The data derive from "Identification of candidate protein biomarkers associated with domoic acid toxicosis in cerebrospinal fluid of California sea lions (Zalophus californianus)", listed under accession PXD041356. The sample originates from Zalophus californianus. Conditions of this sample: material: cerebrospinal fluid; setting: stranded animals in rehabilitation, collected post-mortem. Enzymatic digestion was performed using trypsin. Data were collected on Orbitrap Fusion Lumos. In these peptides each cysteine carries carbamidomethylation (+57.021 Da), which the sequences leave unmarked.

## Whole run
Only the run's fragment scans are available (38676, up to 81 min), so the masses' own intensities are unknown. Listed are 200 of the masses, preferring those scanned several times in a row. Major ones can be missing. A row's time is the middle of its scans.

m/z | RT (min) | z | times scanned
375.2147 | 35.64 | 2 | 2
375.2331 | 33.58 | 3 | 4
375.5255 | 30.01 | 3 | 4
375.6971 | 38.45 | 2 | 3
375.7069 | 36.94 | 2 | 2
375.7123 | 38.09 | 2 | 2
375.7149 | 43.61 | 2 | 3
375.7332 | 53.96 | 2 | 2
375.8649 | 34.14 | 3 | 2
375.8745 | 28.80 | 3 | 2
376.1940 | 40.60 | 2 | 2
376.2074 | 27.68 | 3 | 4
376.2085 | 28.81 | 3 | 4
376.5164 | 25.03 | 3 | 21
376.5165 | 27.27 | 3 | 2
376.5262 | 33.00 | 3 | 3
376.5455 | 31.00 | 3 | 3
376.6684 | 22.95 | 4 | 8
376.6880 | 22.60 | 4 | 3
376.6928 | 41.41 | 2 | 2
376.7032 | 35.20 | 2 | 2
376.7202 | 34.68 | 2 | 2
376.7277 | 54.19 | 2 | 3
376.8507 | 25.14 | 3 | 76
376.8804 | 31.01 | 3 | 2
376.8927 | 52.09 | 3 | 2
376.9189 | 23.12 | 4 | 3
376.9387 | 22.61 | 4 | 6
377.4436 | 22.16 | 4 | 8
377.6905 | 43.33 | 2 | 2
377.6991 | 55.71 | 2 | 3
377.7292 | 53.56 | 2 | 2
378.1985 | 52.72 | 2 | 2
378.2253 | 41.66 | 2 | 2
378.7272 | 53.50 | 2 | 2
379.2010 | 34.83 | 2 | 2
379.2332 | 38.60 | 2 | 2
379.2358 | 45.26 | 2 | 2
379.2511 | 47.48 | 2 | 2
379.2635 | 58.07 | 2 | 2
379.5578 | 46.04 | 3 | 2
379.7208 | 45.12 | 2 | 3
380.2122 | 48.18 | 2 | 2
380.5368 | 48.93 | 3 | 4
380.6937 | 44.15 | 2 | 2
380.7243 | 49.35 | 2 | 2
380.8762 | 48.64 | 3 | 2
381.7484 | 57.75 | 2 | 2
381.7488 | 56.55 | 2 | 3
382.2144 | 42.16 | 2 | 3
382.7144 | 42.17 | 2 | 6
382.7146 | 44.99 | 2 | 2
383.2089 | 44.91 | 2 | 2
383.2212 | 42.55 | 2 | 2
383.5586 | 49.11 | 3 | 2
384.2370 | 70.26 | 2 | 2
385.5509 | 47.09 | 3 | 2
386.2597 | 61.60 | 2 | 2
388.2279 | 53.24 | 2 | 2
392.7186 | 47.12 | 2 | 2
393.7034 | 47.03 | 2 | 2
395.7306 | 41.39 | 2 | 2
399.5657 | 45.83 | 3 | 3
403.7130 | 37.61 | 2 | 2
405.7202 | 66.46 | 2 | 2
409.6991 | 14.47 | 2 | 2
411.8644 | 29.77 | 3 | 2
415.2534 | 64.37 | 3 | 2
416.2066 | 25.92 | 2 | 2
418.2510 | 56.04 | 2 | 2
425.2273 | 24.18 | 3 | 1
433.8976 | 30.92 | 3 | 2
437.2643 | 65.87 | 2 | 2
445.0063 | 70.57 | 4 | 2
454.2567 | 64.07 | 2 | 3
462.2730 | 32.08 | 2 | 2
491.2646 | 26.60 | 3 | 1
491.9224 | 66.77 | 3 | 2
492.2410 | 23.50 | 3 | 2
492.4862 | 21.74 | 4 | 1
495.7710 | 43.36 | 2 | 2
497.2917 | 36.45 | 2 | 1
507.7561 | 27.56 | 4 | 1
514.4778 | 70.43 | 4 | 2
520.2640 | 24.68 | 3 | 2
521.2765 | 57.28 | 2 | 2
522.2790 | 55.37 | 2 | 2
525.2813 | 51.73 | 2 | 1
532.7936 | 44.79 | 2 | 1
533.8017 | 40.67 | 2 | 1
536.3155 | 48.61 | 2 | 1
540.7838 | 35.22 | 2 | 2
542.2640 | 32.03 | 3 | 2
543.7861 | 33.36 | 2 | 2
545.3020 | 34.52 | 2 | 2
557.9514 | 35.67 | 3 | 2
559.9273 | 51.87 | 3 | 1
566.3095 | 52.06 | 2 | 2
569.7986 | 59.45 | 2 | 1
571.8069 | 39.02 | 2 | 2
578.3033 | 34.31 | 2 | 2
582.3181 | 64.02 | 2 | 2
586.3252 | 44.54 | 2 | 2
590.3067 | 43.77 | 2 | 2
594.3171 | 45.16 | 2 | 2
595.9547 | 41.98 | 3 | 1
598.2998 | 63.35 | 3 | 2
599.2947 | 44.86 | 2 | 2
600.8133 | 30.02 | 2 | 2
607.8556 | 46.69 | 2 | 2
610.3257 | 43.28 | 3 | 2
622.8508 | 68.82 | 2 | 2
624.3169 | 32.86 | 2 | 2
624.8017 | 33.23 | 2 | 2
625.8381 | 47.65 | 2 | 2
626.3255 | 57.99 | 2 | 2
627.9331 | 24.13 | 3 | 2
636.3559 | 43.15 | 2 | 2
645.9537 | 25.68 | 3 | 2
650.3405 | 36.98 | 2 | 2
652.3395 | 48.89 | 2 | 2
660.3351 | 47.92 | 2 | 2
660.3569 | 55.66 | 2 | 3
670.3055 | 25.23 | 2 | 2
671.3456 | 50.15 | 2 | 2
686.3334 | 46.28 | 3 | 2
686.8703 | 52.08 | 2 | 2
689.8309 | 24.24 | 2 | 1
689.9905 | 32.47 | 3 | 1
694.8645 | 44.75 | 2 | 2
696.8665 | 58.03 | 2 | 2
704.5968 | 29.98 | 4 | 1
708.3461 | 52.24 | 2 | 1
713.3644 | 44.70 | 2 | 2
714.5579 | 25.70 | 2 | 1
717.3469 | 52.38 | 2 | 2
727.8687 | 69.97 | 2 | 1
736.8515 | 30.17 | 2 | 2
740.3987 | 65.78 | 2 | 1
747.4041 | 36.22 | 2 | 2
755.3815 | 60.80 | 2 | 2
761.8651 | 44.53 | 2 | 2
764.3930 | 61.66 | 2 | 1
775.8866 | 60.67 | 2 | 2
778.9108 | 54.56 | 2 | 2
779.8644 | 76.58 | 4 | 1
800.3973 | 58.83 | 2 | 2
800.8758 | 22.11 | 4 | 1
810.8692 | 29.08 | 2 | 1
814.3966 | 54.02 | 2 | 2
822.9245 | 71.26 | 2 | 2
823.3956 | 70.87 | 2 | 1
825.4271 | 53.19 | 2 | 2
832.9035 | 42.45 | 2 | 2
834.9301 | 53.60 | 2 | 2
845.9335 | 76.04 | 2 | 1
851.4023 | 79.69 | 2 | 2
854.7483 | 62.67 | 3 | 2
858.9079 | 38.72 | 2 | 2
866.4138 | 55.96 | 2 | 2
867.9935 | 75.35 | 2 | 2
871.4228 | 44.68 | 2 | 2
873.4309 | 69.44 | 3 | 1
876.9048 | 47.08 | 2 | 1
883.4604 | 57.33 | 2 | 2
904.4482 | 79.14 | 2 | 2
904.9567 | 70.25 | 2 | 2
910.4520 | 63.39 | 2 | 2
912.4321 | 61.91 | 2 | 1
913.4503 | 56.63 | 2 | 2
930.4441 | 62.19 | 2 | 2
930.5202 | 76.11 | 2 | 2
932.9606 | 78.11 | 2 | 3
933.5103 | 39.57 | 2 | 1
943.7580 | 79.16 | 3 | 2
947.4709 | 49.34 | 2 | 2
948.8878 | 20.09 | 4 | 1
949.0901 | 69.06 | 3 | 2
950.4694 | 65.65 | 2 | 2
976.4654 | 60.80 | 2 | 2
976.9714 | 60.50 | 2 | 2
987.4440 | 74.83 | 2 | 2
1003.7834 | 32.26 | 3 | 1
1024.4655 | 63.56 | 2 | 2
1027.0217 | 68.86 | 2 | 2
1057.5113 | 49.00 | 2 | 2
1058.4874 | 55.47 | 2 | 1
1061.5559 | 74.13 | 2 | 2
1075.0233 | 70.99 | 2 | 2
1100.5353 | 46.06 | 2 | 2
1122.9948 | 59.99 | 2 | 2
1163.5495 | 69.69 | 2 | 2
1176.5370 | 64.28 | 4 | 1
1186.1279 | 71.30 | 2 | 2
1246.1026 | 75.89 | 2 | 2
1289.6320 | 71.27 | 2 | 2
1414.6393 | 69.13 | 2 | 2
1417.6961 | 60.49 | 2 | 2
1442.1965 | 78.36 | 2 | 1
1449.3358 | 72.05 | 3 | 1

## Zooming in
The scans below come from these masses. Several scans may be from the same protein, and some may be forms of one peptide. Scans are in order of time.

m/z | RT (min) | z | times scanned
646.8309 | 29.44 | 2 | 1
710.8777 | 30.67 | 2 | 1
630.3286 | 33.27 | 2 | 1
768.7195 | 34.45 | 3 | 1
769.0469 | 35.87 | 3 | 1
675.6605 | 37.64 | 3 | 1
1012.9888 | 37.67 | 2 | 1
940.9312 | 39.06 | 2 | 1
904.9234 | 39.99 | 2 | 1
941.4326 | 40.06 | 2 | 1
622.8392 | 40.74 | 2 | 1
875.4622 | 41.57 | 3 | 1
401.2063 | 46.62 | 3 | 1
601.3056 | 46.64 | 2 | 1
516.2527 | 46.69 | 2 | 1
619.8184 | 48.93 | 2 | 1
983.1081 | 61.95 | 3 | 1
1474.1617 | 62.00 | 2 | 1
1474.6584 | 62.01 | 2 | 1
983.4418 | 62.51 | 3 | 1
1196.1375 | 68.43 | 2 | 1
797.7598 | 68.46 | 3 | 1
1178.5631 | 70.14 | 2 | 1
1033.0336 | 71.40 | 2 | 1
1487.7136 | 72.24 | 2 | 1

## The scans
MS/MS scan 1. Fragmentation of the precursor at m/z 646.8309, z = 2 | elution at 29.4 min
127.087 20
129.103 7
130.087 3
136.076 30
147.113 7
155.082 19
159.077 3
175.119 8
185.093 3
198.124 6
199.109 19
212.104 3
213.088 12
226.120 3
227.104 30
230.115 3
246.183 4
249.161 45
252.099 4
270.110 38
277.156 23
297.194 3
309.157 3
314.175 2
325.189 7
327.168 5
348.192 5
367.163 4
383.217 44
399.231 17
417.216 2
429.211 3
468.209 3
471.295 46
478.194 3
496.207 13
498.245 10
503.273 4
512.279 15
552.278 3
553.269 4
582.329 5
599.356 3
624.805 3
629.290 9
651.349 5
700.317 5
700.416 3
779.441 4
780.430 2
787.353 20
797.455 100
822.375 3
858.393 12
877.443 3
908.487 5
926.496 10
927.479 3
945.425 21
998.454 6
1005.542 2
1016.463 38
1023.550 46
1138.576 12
Peak labels: 147.113 y(1) +K | 246.183 y(2) +V | 471.295 y(5) +PGA | 599.356 y(6) +Q | 797.455 y(8) +PT | 399.231 y(8)++ | 926.496 y(9) +E | 1023.550 y(10) +P | 512.279 y(10)++ | 1138.576 y(11) +D | 155.082 b(2) +GP | 270.110 b(3) +D | 367.163 b(4) +P | 496.207 b(5) +E | 129.103 y(1)-H2O | 130.087 y(1)-NH3 | 582.329 y(6)-NH3 | 779.441 y(8)-H2O | 780.430 y(8)-NH3 | 908.487 y(9)-H2O | 1005.542 y(10)-H2O | 503.273 y(10)-H2O++ | 252.099 b(3)-H2O | 478.194 b(5)-H2O | 127.087 a(2) | 468.209 a(5) | 185.093 internal PD-CO | 198.124 internal QP-CO | 199.109 internal PT | 212.104 internal TQ-H2O | 213.088 internal PD | 226.120 internal QP | 227.104 internal PE | 230.115 internal TQ | 309.157 internal PTQ-H2O | 325.189 internal PGAV | 327.168 internal PTQ | 552.278 internal PTQPGA
What it could be:
1) GPDPEPTQPGAVK: 99%
Apparently also in the isolation window: YLASASAMDHAR [z=2] - 175.119 y(1) | 277.156 b(2) | 348.192 b(3) | 383.217 y(3) | 498.245 y(4) | 629.290 y(5) | 787.353 y(7) | 858.393 y(8) | 945.425 y(9) | 1016.463 y(10)

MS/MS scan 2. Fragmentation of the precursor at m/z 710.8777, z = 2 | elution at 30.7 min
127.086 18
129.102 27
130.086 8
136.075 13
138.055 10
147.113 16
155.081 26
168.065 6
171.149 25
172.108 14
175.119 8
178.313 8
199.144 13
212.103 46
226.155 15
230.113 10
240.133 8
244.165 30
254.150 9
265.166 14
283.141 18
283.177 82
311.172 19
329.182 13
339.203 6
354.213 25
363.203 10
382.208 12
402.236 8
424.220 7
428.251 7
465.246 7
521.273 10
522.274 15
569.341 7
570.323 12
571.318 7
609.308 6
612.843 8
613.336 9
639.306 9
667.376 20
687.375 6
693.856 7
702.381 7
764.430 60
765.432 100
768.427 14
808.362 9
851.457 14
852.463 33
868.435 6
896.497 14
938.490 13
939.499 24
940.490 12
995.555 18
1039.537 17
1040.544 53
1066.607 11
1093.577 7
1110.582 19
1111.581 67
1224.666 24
Peak labels: 147.113 y(1) +K | 244.165 y(2) +P | 402.236 y(4) +SA | 570.323 y(6) +PA | 667.376 y(7) +P | 764.430 y(8) +P | 851.457 y(9) +S | 938.490 y(10) +S | 1039.537 y(11) +T | 1110.582 y(12) +A | 155.081 b(2) +GP | 212.103 b(3) +G | 311.172 b(4) +V | 382.208 b(5) +A | 129.102 y(1)-H2O | 130.086 y(1)-NH3 | 226.155 y(2)-H2O | 465.246 b(6)-H2O | 639.306 b(8)-H2O | 127.086 a(2) | 283.177 a(4) | 354.213 a(5) | 230.113 internal ASA | 254.150 internal PGV | 329.182 internal GVAT | 363.203 internal PPPA | 424.220 internal PPASA | 521.273 internal PPPASA
What it could be:
1) GPGVATSSPPPASAPK: 99%

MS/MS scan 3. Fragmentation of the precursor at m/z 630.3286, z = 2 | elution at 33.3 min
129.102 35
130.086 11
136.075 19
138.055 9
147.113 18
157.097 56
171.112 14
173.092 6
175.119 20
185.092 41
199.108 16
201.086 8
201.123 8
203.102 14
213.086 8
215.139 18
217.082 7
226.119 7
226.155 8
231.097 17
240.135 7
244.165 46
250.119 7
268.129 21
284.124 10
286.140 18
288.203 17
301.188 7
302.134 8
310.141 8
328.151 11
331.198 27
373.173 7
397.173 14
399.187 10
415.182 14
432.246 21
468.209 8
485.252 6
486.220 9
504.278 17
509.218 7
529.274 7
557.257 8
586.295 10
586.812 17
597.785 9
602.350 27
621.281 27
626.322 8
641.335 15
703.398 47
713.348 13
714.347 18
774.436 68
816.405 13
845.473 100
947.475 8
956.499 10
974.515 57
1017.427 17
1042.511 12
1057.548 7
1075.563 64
Peak labels: 147.113 y(1) +K | 244.165 y(2) +P | 331.198 y(3) +S | 432.246 y(4) +T | 602.350 y(6) +GL | 703.398 y(7) +T | 774.436 y(8) +A | 845.473 y(9) +A | 974.515 y(10) +E | 1075.563 y(11) +T | 586.812 y(12)++ +P | 185.092 b(2) +SP | 286.140 b(3) +T | 415.182 b(4) +E | 486.220 b(5) +A | 557.257 b(6) +A | 129.102 y(1)-H2O | 130.086 y(1)-NH3 | 226.155 y(2)-H2O | 956.499 y(10)-H2O | 1057.548 y(11)-H2O | 268.129 b(3)-H2O | 397.173 b(4)-H2O | 468.209 b(5)-H2O | 157.097 a(2) | 171.112 internal GL | 173.092 internal AT | 199.108 internal PT | 201.086 internal EA | 203.102 internal TE-CO | 213.086 internal TE-H2O | 215.139 internal LT | 231.097 internal TE | 284.124 internal TEA-H2O | 302.134 internal TEA | 310.141 internal PTE-H2O | 328.151 internal PTE | 373.173 internal TEAA | 399.187 internal PTEA
What it could be:
1) SPTEAATGLTSPK: 99%

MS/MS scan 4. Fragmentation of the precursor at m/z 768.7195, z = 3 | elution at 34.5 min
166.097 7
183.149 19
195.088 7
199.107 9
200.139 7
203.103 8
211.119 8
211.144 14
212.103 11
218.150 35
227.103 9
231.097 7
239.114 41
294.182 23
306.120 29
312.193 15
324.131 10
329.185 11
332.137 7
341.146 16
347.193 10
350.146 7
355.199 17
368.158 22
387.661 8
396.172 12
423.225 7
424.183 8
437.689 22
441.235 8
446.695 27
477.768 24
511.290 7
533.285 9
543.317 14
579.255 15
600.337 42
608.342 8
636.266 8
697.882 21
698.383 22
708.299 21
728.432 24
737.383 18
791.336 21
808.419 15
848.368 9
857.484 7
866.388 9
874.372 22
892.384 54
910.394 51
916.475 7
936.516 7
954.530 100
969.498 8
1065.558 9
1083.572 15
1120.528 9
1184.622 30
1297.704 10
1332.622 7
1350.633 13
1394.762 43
Peak labels: 218.150 y(2) +AK | 347.193 y(3) +E | 543.317 y(5) +PV | 600.337 y(6) +G | 728.432 y(7) +K | 857.484 y(8) +E | 954.530 y(9) +P | 477.768 y(9)++ | 1083.572 y(10) +E | 1184.622 y(11) +T | 1297.704 y(12) +L | 1394.762 y(13) +P | 697.882 y(13)++ | 239.114 b(2) +HT | 368.158 b(3) +E | 579.255 b(5) +PN | 708.299 b(6) +E | 910.394 b(8) +TT | 1120.528 b(10) +PL | 1350.633 b(12) +TE | 200.139 y(2)-H2O | 329.185 y(3)-H2O | 936.516 y(9)-H2O | 1065.558 y(10)-H2O | 533.285 y(10)-H2O++ | 350.146 b(3)-H2O | 791.336 b(7)-H2O | 396.172 b(7)-H2O++ | 892.384 b(8)-H2O | 446.695 b(8)-H2O++ | 1332.622 b(12)-H2O | 211.119 a(2) | 183.149 internal PL-CO | 199.107 internal TP | 203.103 internal TT | 211.144 internal PL | 212.103 internal PN | 227.103 internal EP | 231.097 internal TE | 294.182 internal TPL-H2O | 312.193 internal TPL | 341.146 internal EPN | 355.199 internal PEK | 441.235 internal PLTE | 608.342 internal PEKGPV | 698.383 y(13)++ iso1
What it could be:
1) HTEPNETTPLTEPEKGPVEAK: 99%

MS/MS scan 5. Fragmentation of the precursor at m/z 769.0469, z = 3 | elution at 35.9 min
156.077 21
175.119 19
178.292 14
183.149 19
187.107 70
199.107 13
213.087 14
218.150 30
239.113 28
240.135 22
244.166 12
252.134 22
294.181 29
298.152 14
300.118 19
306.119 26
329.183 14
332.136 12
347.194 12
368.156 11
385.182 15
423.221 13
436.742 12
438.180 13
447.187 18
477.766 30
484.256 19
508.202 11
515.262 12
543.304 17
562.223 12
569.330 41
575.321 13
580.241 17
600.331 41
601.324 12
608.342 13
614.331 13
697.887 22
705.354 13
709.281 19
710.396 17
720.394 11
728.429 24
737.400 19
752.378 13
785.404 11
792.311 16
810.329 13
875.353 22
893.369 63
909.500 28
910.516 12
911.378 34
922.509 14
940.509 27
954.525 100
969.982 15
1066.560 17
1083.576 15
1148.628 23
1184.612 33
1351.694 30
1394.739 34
Relative to scan 4, this peptide measures about 0.98 Da heavier. Recurring here: that scan's y(6), y(7), y(9), y(9)++, y(10), y(11), y(13) and y(13)++. Moved by the same mass: that scan's b(5) to 580.241, b(6) to 709.281, b(8) to 911.378.
Peak labels: 218.150 y(2) +AK | 347.194 y(3) +E | 543.304 y(5) +PV | 600.331 y(6) +G | 728.429 y(7) +K | 954.525 y(9) +PE | 477.766 y(9)++ | 1083.576 y(10) +E | 1184.612 y(11) +T | 1394.739 y(13) +PL | 697.887 y(13)++ | 239.113 b(2) +HT | 368.156 b(3) +E | 580.241 b(5) +PN(deam) | 709.281 b(6) +E | 810.329 b(7) +T | 911.378 b(8) +T | 329.183 y(3)-H2O | 1066.560 y(10)-NH3 | 562.223 b(5)-H2O | 792.311 b(7)-H2O | 893.369 b(8)-H2O | 447.187 b(8)-H2O++ | 199.107 internal TP | 213.087 internal PN(deam) | 608.342 internal PEKGPV
What it could be:
1) HTEPN(deam)ETTPLTEPEKGPVEAK: 98%

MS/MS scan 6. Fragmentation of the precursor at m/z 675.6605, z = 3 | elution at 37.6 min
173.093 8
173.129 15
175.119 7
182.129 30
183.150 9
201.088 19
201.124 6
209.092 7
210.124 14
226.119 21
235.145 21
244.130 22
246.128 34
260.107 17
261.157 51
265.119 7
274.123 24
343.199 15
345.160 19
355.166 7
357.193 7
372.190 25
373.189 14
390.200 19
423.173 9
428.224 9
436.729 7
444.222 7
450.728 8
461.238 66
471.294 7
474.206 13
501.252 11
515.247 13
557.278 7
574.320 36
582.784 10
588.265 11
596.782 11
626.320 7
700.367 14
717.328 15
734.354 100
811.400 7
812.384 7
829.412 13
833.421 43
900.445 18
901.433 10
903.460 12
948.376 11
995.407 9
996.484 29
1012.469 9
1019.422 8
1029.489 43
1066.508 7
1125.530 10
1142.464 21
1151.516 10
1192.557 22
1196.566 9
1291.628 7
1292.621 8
Peak labels: 261.157 y(2) +NK | 390.200 y(3) +E | 461.238 y(4) +A | 574.320 y(5) +I | 734.354 y(6) +C | 833.421 y(7) +V | 996.484 y(8) +Y | 1125.530 y(9) +E | 1196.566 y(10) +A | 343.199 b(3) +KVD | 471.294 b(4) +K | 700.367 b(6) +ND | 829.412 b(7) +E | 900.445 b(8) +A | 450.728 b(8)++ | 1029.489 b(9) +E | 515.247 b(9)++ | 1192.557 b(10) +Y | 596.782 b(10)++ | 1291.628 b(11) +V | 244.130 y(2)-NH3 | 372.190 y(3)-H2O | 717.328 y(6)-NH3 | 811.400 b(7)-H2O | 812.384 b(7)-NH3 | 1012.469 b(9)-NH3 | 588.265 b(10)-NH3++ | 173.093 internal EA-CO | 201.088 internal EA | 246.128 internal CI-CO | 260.107 internal VC | 274.123 internal CI | 345.160 internal CIA | 423.173 internal YVC | 474.206 internal CIAE | 1292.621 b(11) iso1
What it could be:
1) KVDKNDEAEYVCIAENK: 99%

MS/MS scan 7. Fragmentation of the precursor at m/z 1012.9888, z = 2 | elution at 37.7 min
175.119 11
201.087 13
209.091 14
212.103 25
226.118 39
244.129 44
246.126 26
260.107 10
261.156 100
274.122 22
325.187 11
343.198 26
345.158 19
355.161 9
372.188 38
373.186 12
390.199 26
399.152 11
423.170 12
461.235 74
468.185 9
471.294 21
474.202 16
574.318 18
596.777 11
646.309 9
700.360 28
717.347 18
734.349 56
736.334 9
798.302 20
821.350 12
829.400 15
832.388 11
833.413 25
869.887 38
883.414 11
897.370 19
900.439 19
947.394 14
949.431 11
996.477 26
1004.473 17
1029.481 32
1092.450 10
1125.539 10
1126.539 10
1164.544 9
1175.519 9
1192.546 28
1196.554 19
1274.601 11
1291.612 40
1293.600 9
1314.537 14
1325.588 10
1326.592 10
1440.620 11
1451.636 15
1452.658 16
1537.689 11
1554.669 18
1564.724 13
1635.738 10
Same neutral mass as scan 6, at another charge and at about the same time. The peaks in common include that scan's y(3), y(4), y(5), y(6), y(7), y(8), y(9) and y(10).
Peak labels: 261.156 y(2) +NK | 390.199 y(3) +E | 461.235 y(4) +A | 574.318 y(5) +I | 734.349 y(6) +C | 833.413 y(7) +V | 996.477 y(8) +Y | 1125.539 y(9) +E | 1196.554 y(10) +A | 1325.588 y(11) +E | 1440.620 y(12) +D | 1554.669 y(13) +N | 343.198 b(3) +KVD | 471.294 b(4) +K | 700.360 b(6) +ND | 829.400 b(7) +E | 900.439 b(8) +A | 1029.481 b(9) +E | 1192.546 b(10) +Y | 596.777 b(10)++ | 1291.612 b(11) +V | 646.309 b(11)++ | 1451.636 b(12) +C | 1564.724 b(13) +I | 1635.738 b(14) +A | 244.129 y(2)-NH3 | 372.188 y(3)-H2O | 325.187 b(3)-H2O | 883.414 b(8)-NH3 | 1175.519 b(10)-NH3 | 1274.601 b(11)-NH3 | 1164.544 a(10) | 1004.473 parent-NH3++ | 201.087 internal EA | 246.126 internal CI-CO | 260.107 internal VC | 274.122 internal CI | 345.158 internal CIA | 423.170 internal YVC | 474.202 internal CIAE | 1126.539 y(9) iso1 | 1326.592 y(11) iso1
What it could be:
1) KVDKNDEAEYVCIAENK: 99%

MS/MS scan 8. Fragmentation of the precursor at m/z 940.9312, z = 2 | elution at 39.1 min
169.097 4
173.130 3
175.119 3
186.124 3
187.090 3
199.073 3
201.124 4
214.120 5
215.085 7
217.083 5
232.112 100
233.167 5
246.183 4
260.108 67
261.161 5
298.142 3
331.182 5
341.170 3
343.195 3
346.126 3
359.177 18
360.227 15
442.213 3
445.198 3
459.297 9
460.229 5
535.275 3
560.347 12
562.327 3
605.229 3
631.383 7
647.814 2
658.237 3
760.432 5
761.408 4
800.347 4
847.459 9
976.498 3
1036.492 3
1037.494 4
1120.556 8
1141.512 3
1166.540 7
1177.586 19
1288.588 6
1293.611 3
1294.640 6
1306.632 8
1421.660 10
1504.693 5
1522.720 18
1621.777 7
Peak labels: 246.183 y(2) +VK | 360.227 y(3) +N | 459.297 y(4) +V | 560.347 y(5) +T | 631.383 y(6) +A | 760.432 y(7) +E | 847.459 y(8) +S | 976.498 y(9) +E | 1120.556 y(11) +GS | 1177.586 y(12) +G | 1306.632 y(13) +E | 1421.660 y(14) +D | 1522.720 y(15) +T | 1621.777 y(16) +V | 260.108 b(2) +CV | 359.177 b(3) +V | 460.229 b(4) +T | 343.195 y(3)-NH3 | 1288.588 y(13)-H2O | 1504.693 y(15)-H2O | 341.170 b(3)-H2O | 442.213 b(4)-H2O | 800.347 b(8)-H2O | 232.112 a(2) | 331.182 a(3) | 173.130 internal VT-CO | 186.124 internal VN-CO | 199.073 internal TD-H2O | 201.124 internal VT | 214.120 internal VN | 217.083 internal TD | 346.126 internal TDE | 445.198 internal VTDE
What it could be:
1) CVVTDEGGSESEATVNVK: 99%

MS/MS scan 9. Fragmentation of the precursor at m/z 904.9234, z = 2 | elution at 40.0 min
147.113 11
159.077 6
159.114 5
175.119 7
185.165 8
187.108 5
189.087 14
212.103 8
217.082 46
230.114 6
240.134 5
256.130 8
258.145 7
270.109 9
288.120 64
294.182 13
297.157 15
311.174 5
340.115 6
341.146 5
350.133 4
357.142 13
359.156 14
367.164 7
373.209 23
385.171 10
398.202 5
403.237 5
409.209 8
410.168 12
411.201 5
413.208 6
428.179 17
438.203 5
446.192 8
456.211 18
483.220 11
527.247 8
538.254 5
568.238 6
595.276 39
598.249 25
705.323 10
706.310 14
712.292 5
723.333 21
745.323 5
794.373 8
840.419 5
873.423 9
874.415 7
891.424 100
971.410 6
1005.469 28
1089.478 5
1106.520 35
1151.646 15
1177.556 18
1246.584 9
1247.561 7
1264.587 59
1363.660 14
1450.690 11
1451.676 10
Peak labels: 147.113 y(1) +K | 294.182 y(2) +F | 409.209 y(3) +D | 538.254 y(4) +E | 595.276 y(5) +G | 723.333 y(6) +Q | 794.373 y(7) +A | 891.424 y(8) +P | 1005.469 y(9) +N | 1106.520 y(10) +T | 1177.556 y(11) +A | 1264.587 y(12) +S | 1363.660 y(13) +V | 1450.690 y(14) +S | 217.082 b(2) +SE | 288.120 b(3) +A | 359.156 b(4) +A | 446.192 b(5) +S | 705.323 y(6)-H2O | 706.310 y(6)-NH3 | 873.423 y(8)-H2O | 1089.478 y(10)-NH3 | 1246.584 y(12)-H2O | 1247.561 y(12)-NH3 | 270.109 b(3)-H2O | 341.146 b(4)-H2O | 428.179 b(5)-H2O | 527.247 b(6)-H2O | 189.087 a(2) | 159.077 internal AS | 159.114 internal SV-CO | 187.108 internal SV | 212.103 internal NP | 230.114 internal AAS | 240.134 internal ASV-H2O | 258.145 internal ASV | 297.157 internal PAQ | 411.201 internal NPAQ | 483.220 internal PAQGE | 598.249 internal PAQGED
What it could be:
1) SEAASVSATNPAQGEDFK: 99%

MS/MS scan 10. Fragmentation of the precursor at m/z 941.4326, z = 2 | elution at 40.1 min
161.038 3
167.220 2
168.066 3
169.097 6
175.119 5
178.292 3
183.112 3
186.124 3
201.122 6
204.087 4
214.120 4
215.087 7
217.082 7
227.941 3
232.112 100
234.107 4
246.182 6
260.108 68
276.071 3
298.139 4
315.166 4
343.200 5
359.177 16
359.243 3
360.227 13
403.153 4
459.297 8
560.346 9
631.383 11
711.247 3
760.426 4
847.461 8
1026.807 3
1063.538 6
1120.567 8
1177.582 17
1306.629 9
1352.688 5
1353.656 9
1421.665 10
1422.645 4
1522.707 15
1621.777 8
Peak labels: 246.182 y(2) +VK | 360.227 y(3) +N | 459.297 y(4) +V | 560.346 y(5) +T | 631.383 y(6) +A | 760.426 y(7) +E | 847.461 y(8) +S | 1063.538 y(10) +SE | 1120.567 y(11) +G | 1177.582 y(12) +G | 1306.629 y(13) +E | 1421.665 y(14) +D | 1522.707 y(15) +T | 1621.777 y(16) +V | 260.108 b(2) +CV | 359.177 b(3) +V | 343.200 y(3)-NH3 | 232.112 a(2) | 186.124 internal VN-CO | 214.120 internal VN | 217.082 internal TD | 403.153 internal TDEG
What it could be:
1) CVVTDEGGSESEATVNVK isolated at M+1: 99%

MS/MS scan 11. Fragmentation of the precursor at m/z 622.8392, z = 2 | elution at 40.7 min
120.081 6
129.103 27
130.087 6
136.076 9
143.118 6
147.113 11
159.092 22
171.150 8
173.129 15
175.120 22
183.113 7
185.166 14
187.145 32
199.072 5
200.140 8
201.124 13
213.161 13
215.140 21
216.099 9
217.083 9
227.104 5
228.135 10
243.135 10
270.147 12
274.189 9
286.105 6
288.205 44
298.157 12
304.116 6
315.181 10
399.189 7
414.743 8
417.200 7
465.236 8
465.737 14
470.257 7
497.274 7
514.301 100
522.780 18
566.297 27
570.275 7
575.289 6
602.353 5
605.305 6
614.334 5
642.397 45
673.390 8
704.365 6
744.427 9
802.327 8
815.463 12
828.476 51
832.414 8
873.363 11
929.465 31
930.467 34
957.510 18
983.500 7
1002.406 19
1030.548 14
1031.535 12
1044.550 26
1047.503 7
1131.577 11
Peak labels: 175.120 y(1) +R | 288.205 y(2) +I | 514.301 y(4) +PE | 642.397 y(5) +K | 828.476 y(6) +W | 414.743 y(6)++ | 1044.550 y(8) +SE | 522.780 y(8)++ | 1131.577 y(9) +S | 566.297 y(9)++ | 201.124 b(2) +LS | 417.200 b(4) +SE | 497.274 y(4)-NH3 | 470.257 y(7)-H2O++ | 183.113 b(2)-H2O | 270.147 b(3)-H2O | 399.189 b(4)-H2O | 173.129 a(2) | 199.072 internal SE-H2O | 215.140 internal EI-CO | 217.083 internal SE | 227.104 internal PE | 243.135 internal EI | 286.105 internal SSE-H2O | 304.116 internal SSE | 315.181 internal WK | 159.092 imm W
What it could be:
1) LSSEWKPEIR: 99%

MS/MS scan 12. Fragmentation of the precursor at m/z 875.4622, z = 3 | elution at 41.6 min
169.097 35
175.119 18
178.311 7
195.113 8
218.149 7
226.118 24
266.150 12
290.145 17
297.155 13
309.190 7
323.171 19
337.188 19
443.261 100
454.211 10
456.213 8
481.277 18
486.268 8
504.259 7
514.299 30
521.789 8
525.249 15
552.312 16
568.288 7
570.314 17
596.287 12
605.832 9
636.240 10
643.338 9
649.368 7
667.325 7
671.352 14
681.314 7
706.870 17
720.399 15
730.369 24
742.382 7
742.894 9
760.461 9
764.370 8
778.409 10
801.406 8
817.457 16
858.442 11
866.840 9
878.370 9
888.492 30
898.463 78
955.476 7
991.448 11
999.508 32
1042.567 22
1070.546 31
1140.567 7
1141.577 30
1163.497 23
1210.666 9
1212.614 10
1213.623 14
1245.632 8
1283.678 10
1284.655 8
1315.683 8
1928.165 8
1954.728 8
Peak labels: 218.149 y(2) +AK | 443.261 y(4) +PQ | 514.299 y(5) +A | 643.338 y(6) +E | 730.369 y(7) +S | 801.406 y(8) +A | 898.463 y(9) +P | 999.508 y(10) +T | 1070.546 y(11) +A | 1141.577 y(12) +A | 1212.614 y(13) +A | 1283.678 y(14) +A | 169.097 b(2) +AP | 266.150 b(3) +P | 337.188 b(4) +A | 552.312 b(6) +SK | 649.368 b(7) +P | 720.399 b(8) +A | 817.457 b(9) +P | 888.492 b(10) +A | 1042.567 b(12) +PG | 521.789 b(12)++ | 570.314 b(13)++ +P | 1210.666 b(14) +A | 605.832 b(14)++ | 671.352 b(15)++ +M | 706.870 b(16)++ +A | 742.382 b(17)++ +A | 309.190 a(4) | 195.113 internal PP | 226.118 internal PQ | 297.155 internal APQ | 323.171 internal PAPG | 454.211 internal PGPAM | 481.277 internal PPASK | 525.249 internal PGPAMA | 1213.623 y(13) iso1
What it could be:
1) APPASKPAPAPGPAMAAAATPASEAPQAK: 99%

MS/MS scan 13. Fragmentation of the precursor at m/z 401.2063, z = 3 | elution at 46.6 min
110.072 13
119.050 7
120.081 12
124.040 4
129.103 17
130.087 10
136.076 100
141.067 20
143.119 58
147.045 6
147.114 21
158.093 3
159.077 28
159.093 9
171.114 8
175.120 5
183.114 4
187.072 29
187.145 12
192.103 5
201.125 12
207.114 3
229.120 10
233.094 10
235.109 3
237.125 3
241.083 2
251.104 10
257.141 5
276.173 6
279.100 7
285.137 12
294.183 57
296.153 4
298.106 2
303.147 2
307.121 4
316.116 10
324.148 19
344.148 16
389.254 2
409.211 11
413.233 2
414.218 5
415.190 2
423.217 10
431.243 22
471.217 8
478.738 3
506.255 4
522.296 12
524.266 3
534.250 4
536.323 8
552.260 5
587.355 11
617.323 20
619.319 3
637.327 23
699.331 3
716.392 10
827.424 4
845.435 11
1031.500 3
Peak labels: 147.114 y(1) +K | 294.183 y(2) +F | 431.243 y(3) +H | 617.323 y(4) +W | 716.392 y(5) +V | 845.435 y(6) +E | 423.217 y(6)++ | 1031.500 y(8) +GE | 171.114 b(2) +AV | 129.103 y(1)-H2O | 130.087 y(1)-NH3 | 276.173 y(2)-H2O | 413.233 y(3)-H2O | 414.218 y(3)-NH3 | 827.424 y(6)-H2O | 478.738 y(7)-H2O++ | 143.119 a(2) | 298.106 internal GEE-H2O | 316.116 internal GEE | 471.217 internal WHF | 552.260 internal EVWH | 110.072 imm H | 120.081 imm F | 159.093 imm W
What it could be:
1) AVGEEVWHFK: 99%

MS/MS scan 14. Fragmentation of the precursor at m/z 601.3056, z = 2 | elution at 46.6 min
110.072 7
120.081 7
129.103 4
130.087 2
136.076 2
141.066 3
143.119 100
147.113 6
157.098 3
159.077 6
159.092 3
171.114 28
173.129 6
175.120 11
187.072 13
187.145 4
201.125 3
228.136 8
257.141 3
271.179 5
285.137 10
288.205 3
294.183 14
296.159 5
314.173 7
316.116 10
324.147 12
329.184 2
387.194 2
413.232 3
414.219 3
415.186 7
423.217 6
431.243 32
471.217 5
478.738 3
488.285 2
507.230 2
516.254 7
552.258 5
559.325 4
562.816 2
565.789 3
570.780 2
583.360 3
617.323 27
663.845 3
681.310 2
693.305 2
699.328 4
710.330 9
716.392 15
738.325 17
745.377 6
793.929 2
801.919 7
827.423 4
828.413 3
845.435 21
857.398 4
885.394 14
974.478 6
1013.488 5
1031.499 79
Same neutral mass as scan 13, in a different charge state and at about the same time. The peaks in common include that scan's y(1), y(2), y(3), y(4), y(5), y(6), y(6)++ and y(8).
Peak labels: 147.113 y(1) +K | 294.183 y(2) +F | 431.243 y(3) +H | 617.323 y(4) +W | 716.392 y(5) +V | 845.435 y(6) +E | 423.217 y(6)++ | 974.478 y(7) +E | 1031.499 y(8) +G | 516.254 y(8)++ | 565.789 y(9)++ +V | 171.114 b(2) +AV | 228.136 b(3) +G | 129.103 y(1)-H2O | 130.087 y(1)-NH3 | 413.232 y(3)-H2O | 414.219 y(3)-NH3 | 827.423 y(6)-H2O | 828.413 y(6)-NH3 | 478.738 y(7)-H2O++ | 1013.488 y(8)-H2O | 143.119 a(2) | 157.098 internal VG | 159.077 internal GE-CO | 187.072 internal GE | 257.141 internal HF-CO | 285.137 internal HF | 316.116 internal GEE | 324.147 internal WH | 415.186 internal VGEE | 471.217 internal WHF | 552.258 internal EVWH | 110.072 imm H | 120.081 imm F | 159.092 imm W
What it could be:
1) AVGEEVWHFK: 99%

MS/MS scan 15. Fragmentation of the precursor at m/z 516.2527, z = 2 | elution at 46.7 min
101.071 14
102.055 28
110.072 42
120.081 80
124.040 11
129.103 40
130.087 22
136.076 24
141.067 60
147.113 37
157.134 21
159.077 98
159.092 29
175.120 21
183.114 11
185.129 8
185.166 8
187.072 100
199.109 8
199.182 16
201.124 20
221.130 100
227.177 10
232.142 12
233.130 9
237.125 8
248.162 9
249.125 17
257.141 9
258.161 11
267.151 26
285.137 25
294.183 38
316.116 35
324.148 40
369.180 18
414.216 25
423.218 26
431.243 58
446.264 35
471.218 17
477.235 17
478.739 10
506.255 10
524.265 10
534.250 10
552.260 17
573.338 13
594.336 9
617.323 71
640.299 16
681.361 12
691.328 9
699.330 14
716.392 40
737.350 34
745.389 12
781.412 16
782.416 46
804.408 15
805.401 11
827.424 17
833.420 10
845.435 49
Relative to scan 14, this peptide measures about 170.11 Da lighter. Recurring here: scan 14's y(1), y(2), y(3), y(4), y(5), y(6) and y(6)++.
Peak labels: 147.113 y(1) +K | 294.183 y(2) +F | 431.243 y(3) +H | 617.323 y(4) +W | 716.392 y(5) +V | 845.435 y(6) +E | 423.218 y(6)++ | 187.072 b(2) +GE | 316.116 b(3) +E | 129.103 y(1)-H2O | 130.087 y(1)-NH3 | 414.216 y(3)-NH3 | 827.424 y(6)-H2O | 478.739 y(7)-H2O++ | 159.077 a(2) | 257.141 internal HF-CO | 285.137 internal HF | 324.148 internal WH | 471.218 internal WHF | 552.260 internal EVWH | 102.055 imm E | 110.072 imm H | 120.081 imm F | 159.092 imm W
What it could be:
1) GEEVWHFK: 99%

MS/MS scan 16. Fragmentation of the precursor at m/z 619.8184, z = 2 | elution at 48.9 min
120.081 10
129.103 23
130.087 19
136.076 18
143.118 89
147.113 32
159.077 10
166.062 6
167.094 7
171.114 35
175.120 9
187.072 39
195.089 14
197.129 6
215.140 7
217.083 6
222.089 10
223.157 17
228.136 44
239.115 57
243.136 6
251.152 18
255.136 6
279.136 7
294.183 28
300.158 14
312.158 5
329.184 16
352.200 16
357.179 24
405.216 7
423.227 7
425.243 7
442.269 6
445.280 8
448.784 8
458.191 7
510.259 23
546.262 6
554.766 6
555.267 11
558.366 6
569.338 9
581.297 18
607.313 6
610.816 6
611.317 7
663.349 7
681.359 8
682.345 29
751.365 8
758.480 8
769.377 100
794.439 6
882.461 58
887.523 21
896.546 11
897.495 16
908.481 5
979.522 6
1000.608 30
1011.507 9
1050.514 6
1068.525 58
Peak labels: 147.113 y(1) +K | 294.183 y(2) +F | 423.227 y(3) +E | 510.259 y(4) +S | 581.297 y(5) +A | 682.345 y(6) +T | 769.377 y(7) +S | 882.461 y(8) +I | 1011.507 y(9) +E | 1068.525 y(10) +G | 171.114 b(2) +GL | 228.136 b(3) +G | 357.179 b(4) +E | 129.103 y(1)-H2O | 130.087 y(1)-NH3 | 405.216 y(3)-H2O | 751.365 y(7)-H2O | 1050.514 y(10)-H2O | 143.118 a(2) | 329.184 a(4) | 610.816 parent-H2O++ | 159.077 internal AS | 187.072 internal GE | 215.140 internal EI-CO | 217.083 internal SE | 243.136 internal EI | 300.158 internal LGE | 120.081 imm F | 611.317 parent-H2O++ iso1
What it could be:
1) GLGEISTASEFK: 99%
Apparently also in the isolation window: THIETVINALK [z=2] - 239.115 b(2) | 352.200 b(3) | 445.280 y(4) | 558.366 y(5) | 681.359 b(6) | 758.480 y(7) | 887.523 y(8) | 979.522 b(9) | 1000.608 y(9)

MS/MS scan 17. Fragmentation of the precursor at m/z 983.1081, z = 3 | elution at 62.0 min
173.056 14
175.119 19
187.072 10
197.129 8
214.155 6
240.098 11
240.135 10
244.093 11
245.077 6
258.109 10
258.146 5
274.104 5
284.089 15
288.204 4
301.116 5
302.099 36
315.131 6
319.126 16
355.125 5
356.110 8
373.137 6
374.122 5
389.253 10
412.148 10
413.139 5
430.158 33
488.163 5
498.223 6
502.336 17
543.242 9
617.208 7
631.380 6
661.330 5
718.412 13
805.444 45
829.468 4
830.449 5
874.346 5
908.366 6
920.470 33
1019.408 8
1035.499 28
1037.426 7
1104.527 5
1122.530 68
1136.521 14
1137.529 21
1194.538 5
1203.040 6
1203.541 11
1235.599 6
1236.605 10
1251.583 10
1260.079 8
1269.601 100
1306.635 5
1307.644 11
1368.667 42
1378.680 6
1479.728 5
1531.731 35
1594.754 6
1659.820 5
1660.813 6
Peak labels: 175.119 y(1) +R | 288.204 y(2) +I | 389.253 y(3) +T | 502.336 y(4) +L | 631.380 y(5) +E | 718.412 y(6) +S | 805.444 y(7) +S | 920.470 y(8) +D | 1035.499 y(9) +D | 1122.530 y(10) +S | 1269.601 y(11) +F | 1368.667 y(12) +V | 1531.731 y(13) +Y | 1659.820 y(14) +K | 1203.040 y(20)++ | 173.056 b(2) +DG | 302.099 b(3) +E | 430.158 b(4) +Q | 543.242 b(5) +I | 1104.527 y(10)-H2O | 1251.583 y(11)-H2O | 284.089 b(3)-H2O | 412.148 b(4)-H2O | 274.104 a(3) | 187.072 internal GE | 240.098 internal EQ-H2O | 240.135 internal EK-H2O | 244.093 internal EN | 245.077 internal ED | 258.109 internal EQ | 258.146 internal EK | 315.131 internal GEQ | 355.125 internal ENE-H2O | 356.110 internal EED-H2O | 373.137 internal ENE | 374.122 internal EED | 488.163 internal NEED | 1203.541 y(20)++ iso1 | 1660.813 y(14) iso1
What it could be:
1) DGEQIENEEDEKYVFSDDSSELTIR: 99%

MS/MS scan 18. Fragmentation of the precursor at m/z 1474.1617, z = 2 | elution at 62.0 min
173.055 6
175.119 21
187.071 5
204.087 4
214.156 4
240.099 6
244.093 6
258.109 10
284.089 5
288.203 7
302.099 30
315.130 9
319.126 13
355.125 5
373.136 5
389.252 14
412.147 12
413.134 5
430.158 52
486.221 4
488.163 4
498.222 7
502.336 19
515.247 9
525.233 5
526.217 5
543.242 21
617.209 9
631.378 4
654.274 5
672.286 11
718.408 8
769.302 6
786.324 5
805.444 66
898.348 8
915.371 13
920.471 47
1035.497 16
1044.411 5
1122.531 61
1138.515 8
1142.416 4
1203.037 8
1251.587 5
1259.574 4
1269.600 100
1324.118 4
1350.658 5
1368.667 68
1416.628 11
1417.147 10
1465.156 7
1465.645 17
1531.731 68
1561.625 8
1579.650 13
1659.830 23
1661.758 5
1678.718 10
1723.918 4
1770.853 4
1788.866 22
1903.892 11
The same neutral mass as scan 17, in a different charge state and at about the same time. Shared peaks include scan 17's y(8), y(9), y(10), y(11), y(12), y(13), y(14) and y(20)++.
Peak labels: 175.119 y(1) +R | 288.203 y(2) +I | 389.252 y(3) +T | 502.336 y(4) +L | 631.378 y(5) +E | 718.408 y(6) +S | 805.444 y(7) +S | 920.471 y(8) +D | 1035.497 y(9) +D | 1122.531 y(10) +S | 1269.600 y(11) +F | 1368.667 y(12) +V | 1531.731 y(13) +Y | 1659.830 y(14) +K | 1788.866 y(15) +E | 1903.892 y(16) +D | 1138.515 y(19)++ +NEE | 1203.037 y(20)++ +E | 1259.574 y(21)++ +I | 173.055 b(2) +DG | 302.099 b(3) +E | 430.158 b(4) +Q | 543.242 b(5) +I | 672.286 b(6) +E | 786.324 b(7) +N | 915.371 b(8) +E | 1044.411 b(9) +E | 1579.650 b(13) | 1678.718 b(14) +V | 1251.587 y(11)-H2O | 1350.658 y(12)-H2O | 1770.853 y(15)-H2O | 284.089 b(3)-H2O | 412.147 b(4)-H2O | 413.134 b(4)-NH3 | 525.233 b(5)-H2O | 526.217 b(5)-NH3 | 654.274 b(6)-H2O | 769.302 b(7)-NH3 | 898.348 b(8)-NH3 | 1142.416 b(10)-NH3 | 1561.625 b(13)-H2O | 515.247 a(5) | 1465.156 parent-H2O++ | 1465.645 parent-NH3++ | 187.071 internal GE | 240.099 internal EQ-H2O | 244.093 internal EN | 258.109 internal EQ | 315.130 internal GEQ | 355.125 internal ENE-H2O | 373.136 internal ENE | 486.221 internal IENE | 488.163 internal NEED
What it could be:
1) DGEQIENEEDEKYVFSDDSSELTIR: 99%

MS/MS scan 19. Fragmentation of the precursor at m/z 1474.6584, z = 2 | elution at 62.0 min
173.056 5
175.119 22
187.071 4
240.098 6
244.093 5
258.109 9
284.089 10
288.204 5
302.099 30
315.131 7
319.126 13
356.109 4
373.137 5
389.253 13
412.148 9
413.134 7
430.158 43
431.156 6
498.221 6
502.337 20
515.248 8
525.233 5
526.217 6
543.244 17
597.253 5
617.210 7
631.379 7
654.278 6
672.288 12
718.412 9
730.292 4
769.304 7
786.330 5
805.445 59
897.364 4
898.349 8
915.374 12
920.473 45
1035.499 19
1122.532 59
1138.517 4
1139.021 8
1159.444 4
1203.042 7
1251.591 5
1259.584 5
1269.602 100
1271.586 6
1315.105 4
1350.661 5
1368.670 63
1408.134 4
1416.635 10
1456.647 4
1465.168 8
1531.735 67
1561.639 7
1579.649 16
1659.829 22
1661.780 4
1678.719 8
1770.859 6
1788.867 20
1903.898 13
Peak labels: 175.119 y(1) +R | 288.204 y(2) +I | 389.253 y(3) +T | 502.337 y(4) +L | 631.379 y(5) +E | 718.412 y(6) +S | 805.445 y(7) +S | 920.473 y(8) +D | 1035.499 y(9) +D | 1122.532 y(10) +S | 1269.602 y(11) +F | 1368.670 y(12) +V | 1531.735 y(13) +Y | 1659.829 y(14) +K | 1788.867 y(15) +E | 1903.898 y(16) +D | 1138.517 y(19)++ +NEE | 1203.042 y(20)++ +E | 1259.584 y(21)++ +I | 1416.635 y(24)++ +GEQ | 173.056 b(2) +DG | 302.099 b(3) +E | 430.158 b(4) +Q | 543.244 b(5) +I | 672.288 b(6) +E | 786.330 b(7) +N | 915.374 b(8) +E | 1159.444 b(10) +ED | 1579.649 b(13) +EKY | 1678.719 b(14) +V | 1251.591 y(11)-H2O | 1350.661 y(12)-H2O | 1770.859 y(15)-H2O | 1315.105 y(22)-NH3++ | 1408.134 y(24)-NH3++ | 284.089 b(3)-H2O | 412.148 b(4)-H2O | 413.134 b(4)-NH3 | 525.233 b(5)-H2O | 526.217 b(5)-NH3 | 654.278 b(6)-H2O | 769.304 b(7)-NH3 | 897.364 b(8)-H2O | 898.349 b(8)-NH3 | 1561.639 b(13)-H2O | 515.248 a(5) | 187.071 internal GE | 240.098 internal EQ-H2O | 244.093 internal EN | 258.109 internal EQ | 315.131 internal GEQ | 373.137 internal ENE | 1139.021 y(19)++ iso1
What it could be:
1) DGEQIENEEDEKYVFSDDSSELTIR isolated at M+1: 99%

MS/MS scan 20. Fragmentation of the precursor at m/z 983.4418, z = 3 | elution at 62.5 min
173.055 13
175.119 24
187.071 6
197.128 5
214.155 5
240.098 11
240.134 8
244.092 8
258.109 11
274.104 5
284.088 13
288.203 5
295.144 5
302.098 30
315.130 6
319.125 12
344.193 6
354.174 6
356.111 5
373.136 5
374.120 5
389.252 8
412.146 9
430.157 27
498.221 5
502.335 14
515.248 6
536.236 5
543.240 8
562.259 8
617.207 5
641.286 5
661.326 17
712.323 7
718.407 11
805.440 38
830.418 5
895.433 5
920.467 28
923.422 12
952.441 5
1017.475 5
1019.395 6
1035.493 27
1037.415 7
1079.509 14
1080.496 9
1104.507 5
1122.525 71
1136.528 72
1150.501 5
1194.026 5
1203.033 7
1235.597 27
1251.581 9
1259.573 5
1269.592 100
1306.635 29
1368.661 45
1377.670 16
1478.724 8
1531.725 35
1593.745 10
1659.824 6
Peak labels: 175.119 y(1) +R | 288.203 y(2) +I | 389.252 y(3) +T | 502.335 y(4) +L | 718.407 y(6) +SE | 805.440 y(7) +S | 920.467 y(8) +D | 1035.493 y(9) +D | 1122.525 y(10) +S | 1269.592 y(11) +F | 1368.661 y(12) +V | 1531.725 y(13) +Y | 1659.824 y(14) +K | 830.418 y(14)++ | 952.441 y(16)++ +DE | 1203.033 y(20)++ | 1259.573 y(21)++ +I | 173.055 b(2) +DG | 302.098 b(3) +E | 430.157 b(4) +Q | 543.240 b(5) +I | 1017.475 y(9)-H2O | 1104.507 y(10)-H2O | 1251.581 y(11)-H2O | 1194.026 y(20)-H2O++ | 284.088 b(3)-H2O | 412.146 b(4)-H2O | 274.104 a(3) | 515.248 a(5) | 187.071 internal GE | 240.098 internal EQ-H2O | 244.092 internal EN | 258.109 internal EQ | 315.130 internal GEQ | 356.111 internal EED-H2O | 373.136 internal ENE | 374.120 internal EED | 536.236 internal DEKY
What it could be:
1) DGEQIENEEDEKYVFSDDSSELTIR isolated at M+1: 99%

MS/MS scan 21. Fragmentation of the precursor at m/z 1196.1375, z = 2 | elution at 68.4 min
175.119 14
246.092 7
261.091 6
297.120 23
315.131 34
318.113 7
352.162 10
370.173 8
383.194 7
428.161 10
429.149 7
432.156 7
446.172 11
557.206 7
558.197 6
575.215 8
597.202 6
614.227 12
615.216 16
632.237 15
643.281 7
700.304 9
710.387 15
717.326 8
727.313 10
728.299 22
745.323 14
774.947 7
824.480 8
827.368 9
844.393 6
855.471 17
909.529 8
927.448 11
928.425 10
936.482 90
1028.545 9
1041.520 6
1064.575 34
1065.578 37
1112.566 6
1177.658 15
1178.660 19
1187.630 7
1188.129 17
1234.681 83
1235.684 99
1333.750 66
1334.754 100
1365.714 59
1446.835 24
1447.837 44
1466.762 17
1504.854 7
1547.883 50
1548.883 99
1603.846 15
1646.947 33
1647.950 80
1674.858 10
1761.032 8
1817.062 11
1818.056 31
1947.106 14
Peak labels: 175.119 y(1) +R | 710.387 y(6) | 936.482 y(8) +PE | 1064.575 y(9) +K | 1177.658 y(10) +L | 1234.681 y(11) +G | 1333.750 y(12) +V | 1446.835 y(13) +I | 1547.883 y(14) +T | 1646.947 y(15) +V | 1817.062 y(17) +GI | 315.131 b(3) +EAN | 446.172 b(4) +M | 575.215 b(5) +E | 632.237 b(6) +G | 745.323 b(7) +I | 844.393 b(8) +V | 297.120 b(3)-H2O | 428.161 b(4)-H2O | 429.149 b(4)-NH3 | 557.206 b(5)-H2O | 614.227 b(6)-H2O | 727.313 b(7)-H2O | 728.299 b(7)-NH3 | 827.368 b(8)-NH3 | 717.326 a(7) | 1187.630 parent-NH3++ | 246.092 internal NM | 261.091 internal ME | 318.113 internal MEG | 432.156 internal NMEG | 1065.578 y(9) iso1 | 1178.660 y(10) iso1 | 1188.129 parent-NH3++ iso1 | 1235.684 y(11) iso1 | 1334.754 y(12) iso1
What it could be:
1) EANMEGIVTIVGLKPETTYAVR: 99%
Apparently also in the isolation window: LTLYDIAHTPGVAADLSHIETR [z=2] - 855.471 y(7) | 1028.545 b(9) | 1112.566 y(10) | 1365.714 y(13) | 1466.762 y(14) | 1674.858 y(16)

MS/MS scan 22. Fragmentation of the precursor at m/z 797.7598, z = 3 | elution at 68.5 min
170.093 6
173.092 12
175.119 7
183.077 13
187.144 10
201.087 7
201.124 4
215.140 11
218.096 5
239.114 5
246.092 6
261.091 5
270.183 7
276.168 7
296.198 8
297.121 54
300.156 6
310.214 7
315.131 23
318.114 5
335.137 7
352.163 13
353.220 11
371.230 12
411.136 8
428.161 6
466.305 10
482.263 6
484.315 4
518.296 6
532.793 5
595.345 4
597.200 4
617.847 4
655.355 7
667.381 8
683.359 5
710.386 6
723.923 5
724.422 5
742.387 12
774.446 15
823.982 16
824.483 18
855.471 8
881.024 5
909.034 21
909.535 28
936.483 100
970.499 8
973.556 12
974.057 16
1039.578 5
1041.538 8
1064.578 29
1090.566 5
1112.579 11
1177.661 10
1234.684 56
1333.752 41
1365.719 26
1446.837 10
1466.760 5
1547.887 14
Same neutral mass as scan 21, in a different charge state and at about the same time. Shared peaks include scan 21's y(6), y(8), y(9), y(10), y(11), y(12), y(13) and y(14).
Peak labels: 175.119 y(1) +R | 710.386 y(6) | 936.483 y(8) +PE | 1064.578 y(9) +K | 532.793 y(9)++ | 1177.661 y(10) +L | 1234.684 y(11) +G | 617.847 y(11)++ | 1333.752 y(12) +V | 667.381 y(12)++ | 1446.837 y(13) +I | 723.923 y(13)++ | 1547.887 y(14) +T | 774.446 y(14)++ | 823.982 y(15)++ +V | 909.034 y(17)++ +GI | 973.556 y(18)++ +E | 201.087 b(2) +EA | 315.131 b(3) +N | 183.077 b(2)-H2O | 297.121 b(3)-H2O | 428.161 b(4)-H2O | 173.092 a(2) | 201.124 internal VT | 218.096 internal NM-CO | 246.092 internal NM | 261.091 internal ME | 270.183 internal GIV | 300.156 internal EGI | 318.114 internal MEG | 371.230 internal GIVT | 724.422 y(13)++ iso1 | 824.483 y(15)++ iso1 | 909.535 y(17)++ iso1 | 974.057 y(18)++ iso1
What it could be:
1) EANMEGIVTIVGLKPETTYAVR: 99%
Apparently also in the isolation window: LTLYDIAHTPGVAADLSHIETR [z=3] - 215.140 b(2) | 276.168 y(2) | 518.296 y(4) | 655.355 y(5) | 742.387 y(6) | 855.471 y(7) | 970.499 y(8) | 1041.538 y(9) | 1112.579 y(10) | 1365.719 y(13) | 1466.760 y(14)

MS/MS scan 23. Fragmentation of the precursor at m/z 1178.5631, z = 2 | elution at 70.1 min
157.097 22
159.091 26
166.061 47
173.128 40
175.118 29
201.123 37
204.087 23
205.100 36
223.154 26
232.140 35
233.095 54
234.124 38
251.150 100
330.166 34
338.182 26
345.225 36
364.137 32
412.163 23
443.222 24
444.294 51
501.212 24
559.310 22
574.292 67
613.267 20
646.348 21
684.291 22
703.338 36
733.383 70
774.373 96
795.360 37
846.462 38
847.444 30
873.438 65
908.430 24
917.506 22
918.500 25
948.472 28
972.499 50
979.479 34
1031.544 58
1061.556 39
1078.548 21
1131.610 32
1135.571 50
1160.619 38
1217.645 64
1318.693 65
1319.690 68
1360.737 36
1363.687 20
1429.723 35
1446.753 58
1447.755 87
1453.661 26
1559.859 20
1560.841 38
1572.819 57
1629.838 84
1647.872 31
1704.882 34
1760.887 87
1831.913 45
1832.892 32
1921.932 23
Peak labels: 574.292 y(5) | 703.338 y(6) +E | 774.373 y(7) +A | 873.438 y(8) +V | 972.499 y(9) +V | 1135.571 y(10) +Y | 1363.687 y(12) +EV | 201.123 b(2) +SL | 330.166 b(3) +E | 443.222 y(4)-NH3 | 613.267 b(5)-NH3 | 684.291 b(6)-NH3 | 173.128 a(2) | 501.212 internal EWNA | 159.091 imm W
What it could be:
1) SLEWNAEYEVYVVAENQQGK: 90%
Apparently also in the isolation window: TMMACGGSIQTSVNALSSDVLGR [z=2] - 175.118 y(1) | 232.140 y(2) | 233.095 b(2) | 345.225 y(3) | 364.137 b(3) | 444.294 y(4) | 646.348 y(6) | 733.383 y(7) | 846.462 y(8) | 917.506 y(9) | 1031.544 y(10) | 1217.645 y(12) | 1318.693 y(13) | 1446.753 y(14)

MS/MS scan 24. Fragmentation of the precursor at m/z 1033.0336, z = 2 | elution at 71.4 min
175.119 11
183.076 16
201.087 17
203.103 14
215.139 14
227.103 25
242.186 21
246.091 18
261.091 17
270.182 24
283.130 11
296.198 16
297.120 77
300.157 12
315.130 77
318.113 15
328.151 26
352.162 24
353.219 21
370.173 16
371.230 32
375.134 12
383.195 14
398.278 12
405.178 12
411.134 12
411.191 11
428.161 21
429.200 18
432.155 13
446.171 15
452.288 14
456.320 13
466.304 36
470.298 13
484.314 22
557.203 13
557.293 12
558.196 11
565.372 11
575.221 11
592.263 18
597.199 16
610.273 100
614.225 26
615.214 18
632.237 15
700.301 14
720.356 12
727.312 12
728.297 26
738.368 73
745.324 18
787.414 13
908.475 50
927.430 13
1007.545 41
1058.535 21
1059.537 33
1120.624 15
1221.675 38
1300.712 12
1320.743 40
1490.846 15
Against scan 22, the neutral mass is about 326.20 Da lighter. Shared peaks include that scan's b(2) and b(3). Shifted by that mass: scan 22's y(8) to 610.273 (y(5) here), y(9) to 738.368 (y(6) here), y(11) to 908.475 (y(8) here), y(12) to 1007.545 (y(9) here), y(13) to 1120.624 (y(10) here).
Peak labels: 283.130 y(2) +TY | 610.273 y(5) +PET | 738.368 y(6) +K | 908.475 y(8) +GL | 1007.545 y(9) +V | 1120.624 y(10) +I | 1221.675 y(11) +T | 1320.743 y(12) +V | 1490.846 y(14) +GI | 201.087 b(2) +EA | 315.130 b(3) +N | 446.171 b(4) +M | 575.221 b(5) +E | 632.237 b(6) +G | 745.324 b(7) +I | 1058.535 b(10) +VTI | 592.263 y(5)-H2O | 720.356 y(6)-H2O | 183.076 b(2)-H2O | 297.120 b(3)-H2O | 428.161 b(4)-H2O | 557.203 b(5)-H2O | 614.225 b(6)-H2O | 615.214 b(6)-NH3 | 727.312 b(7)-H2O | 728.297 b(7)-NH3 | 927.430 b(9)-H2O | 203.103 internal TT | 215.139 internal TI | 227.103 internal PE | 242.186 internal LK | 246.091 internal NM | 261.091 internal ME | 270.182 internal GIV | 300.157 internal EGI | 318.113 internal MEG | 328.151 internal PET | 371.230 internal GIVT | 375.134 internal NME | 398.278 internal VGLK | 429.200 internal PETT | 432.155 internal NMEG
What it could be:
1) EANMEGIVTIVGLKPETTY: 99%

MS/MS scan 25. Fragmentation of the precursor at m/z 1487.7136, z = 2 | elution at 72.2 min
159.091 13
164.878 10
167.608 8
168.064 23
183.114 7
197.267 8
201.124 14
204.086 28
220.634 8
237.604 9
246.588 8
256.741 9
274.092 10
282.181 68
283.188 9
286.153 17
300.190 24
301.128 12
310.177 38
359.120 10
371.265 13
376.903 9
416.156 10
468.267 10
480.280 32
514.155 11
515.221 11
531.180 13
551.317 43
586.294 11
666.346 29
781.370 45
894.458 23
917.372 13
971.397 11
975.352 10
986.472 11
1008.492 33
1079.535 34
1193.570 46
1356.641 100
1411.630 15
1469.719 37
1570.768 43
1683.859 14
Peak labels: 310.177 y(2) +YK | 480.280 y(4) +GI | 551.317 y(5) +A | 666.346 y(6) +D | 781.370 y(7) +D | 894.458 y(8) +I | 1008.492 y(9) +N | 1079.535 y(10) +A | 1193.570 y(11) +N | 1356.641 y(12) +Y | 1469.719 y(13) +I | 1570.768 y(14) +T | 1683.859 y(15) +L | 201.124 b(2) +IS | 300.190 b(3) +V | 183.114 b(2)-H2O | 282.181 b(3)-H2O | 286.153 internal VW | 301.128 internal WN | 359.120 internal DDAG | 416.156 internal WND | 515.221 internal VWND | 531.180 internal WNDD | 159.091 imm W
What it could be:
1) ISVVWNDDSSSTLTIYNANIDDAGIYK: 90%

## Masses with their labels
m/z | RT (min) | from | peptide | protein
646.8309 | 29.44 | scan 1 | GPDPEPTQPGAVK | NCAM1
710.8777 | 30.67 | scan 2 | GPGVATSSPPPASAPK | NCAM1
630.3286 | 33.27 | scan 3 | SPTEAATGLTSPK | NCAM1
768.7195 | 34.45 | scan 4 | HTEPNETTPLTEPEKGPVEAK | a variant or close relative of NCAM1
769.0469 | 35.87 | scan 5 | HTEPN(deam)ETTPLTEPEKGPVEAK | a variant or close relative of NCAM1
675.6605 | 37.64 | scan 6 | KVDKNDEAEYVCIAENK | NCAM1
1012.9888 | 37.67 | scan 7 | KVDKNDEAEYVCIAENK | NCAM1
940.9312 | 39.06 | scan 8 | CVVTDEGGSESEATVNVK | NCAM1
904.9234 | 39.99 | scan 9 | SEAASVSATNPAQGEDFK | NCAM1
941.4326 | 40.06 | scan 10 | CVVTDEGGSESEATVNVK isolated at M+1 | NCAM1
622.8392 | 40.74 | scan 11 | LSSEWKPEIR | NCAM1
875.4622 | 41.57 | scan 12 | APPASKPAPAPGPAMAAAATPASEAPQAK | NCAM1
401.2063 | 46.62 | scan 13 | AVGEEVWHFK | NCAM1
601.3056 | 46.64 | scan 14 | AVGEEVWHFK | NCAM1
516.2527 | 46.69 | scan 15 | GEEVWHFK | NCAM1
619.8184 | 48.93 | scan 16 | GLGEISTASEFK | NCAM1
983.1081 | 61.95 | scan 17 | DGEQIENEEDEKYVFSDDSSELTIR | NCAM1
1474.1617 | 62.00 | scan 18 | DGEQIENEEDEKYVFSDDSSELTIR | NCAM1
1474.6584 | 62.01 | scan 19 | DGEQIENEEDEKYVFSDDSSELTIR isolated at M+1 | NCAM1
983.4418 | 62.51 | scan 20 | DGEQIENEEDEKYVFSDDSSELTIR isolated at M+1 | NCAM1
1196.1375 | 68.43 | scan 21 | EANMEGIVTIVGLKPETTYAVR | NCAM1
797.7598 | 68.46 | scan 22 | EANMEGIVTIVGLKPETTYAVR | NCAM1
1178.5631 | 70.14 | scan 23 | SLEWNAEYEVYVVAENQQGK | NCAM1
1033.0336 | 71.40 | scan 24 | EANMEGIVTIVGLKPETTY | NCAM1
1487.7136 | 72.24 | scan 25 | ISVVWNDDSSSTLTIYNANIDDAGIYK | NCAM1

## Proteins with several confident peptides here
- Scans 1, 2, 3, 4, 5, 6, 7, 8, 9, 10, 11, 12, 13, 14, 15, 16, 17, 18, 19, 20, 21, 22, 23, 24 and 25: 17 peptides of Neural cell adhesion molecule 1 (NCAM1, A0A6J2BWV3) or of its close relatives.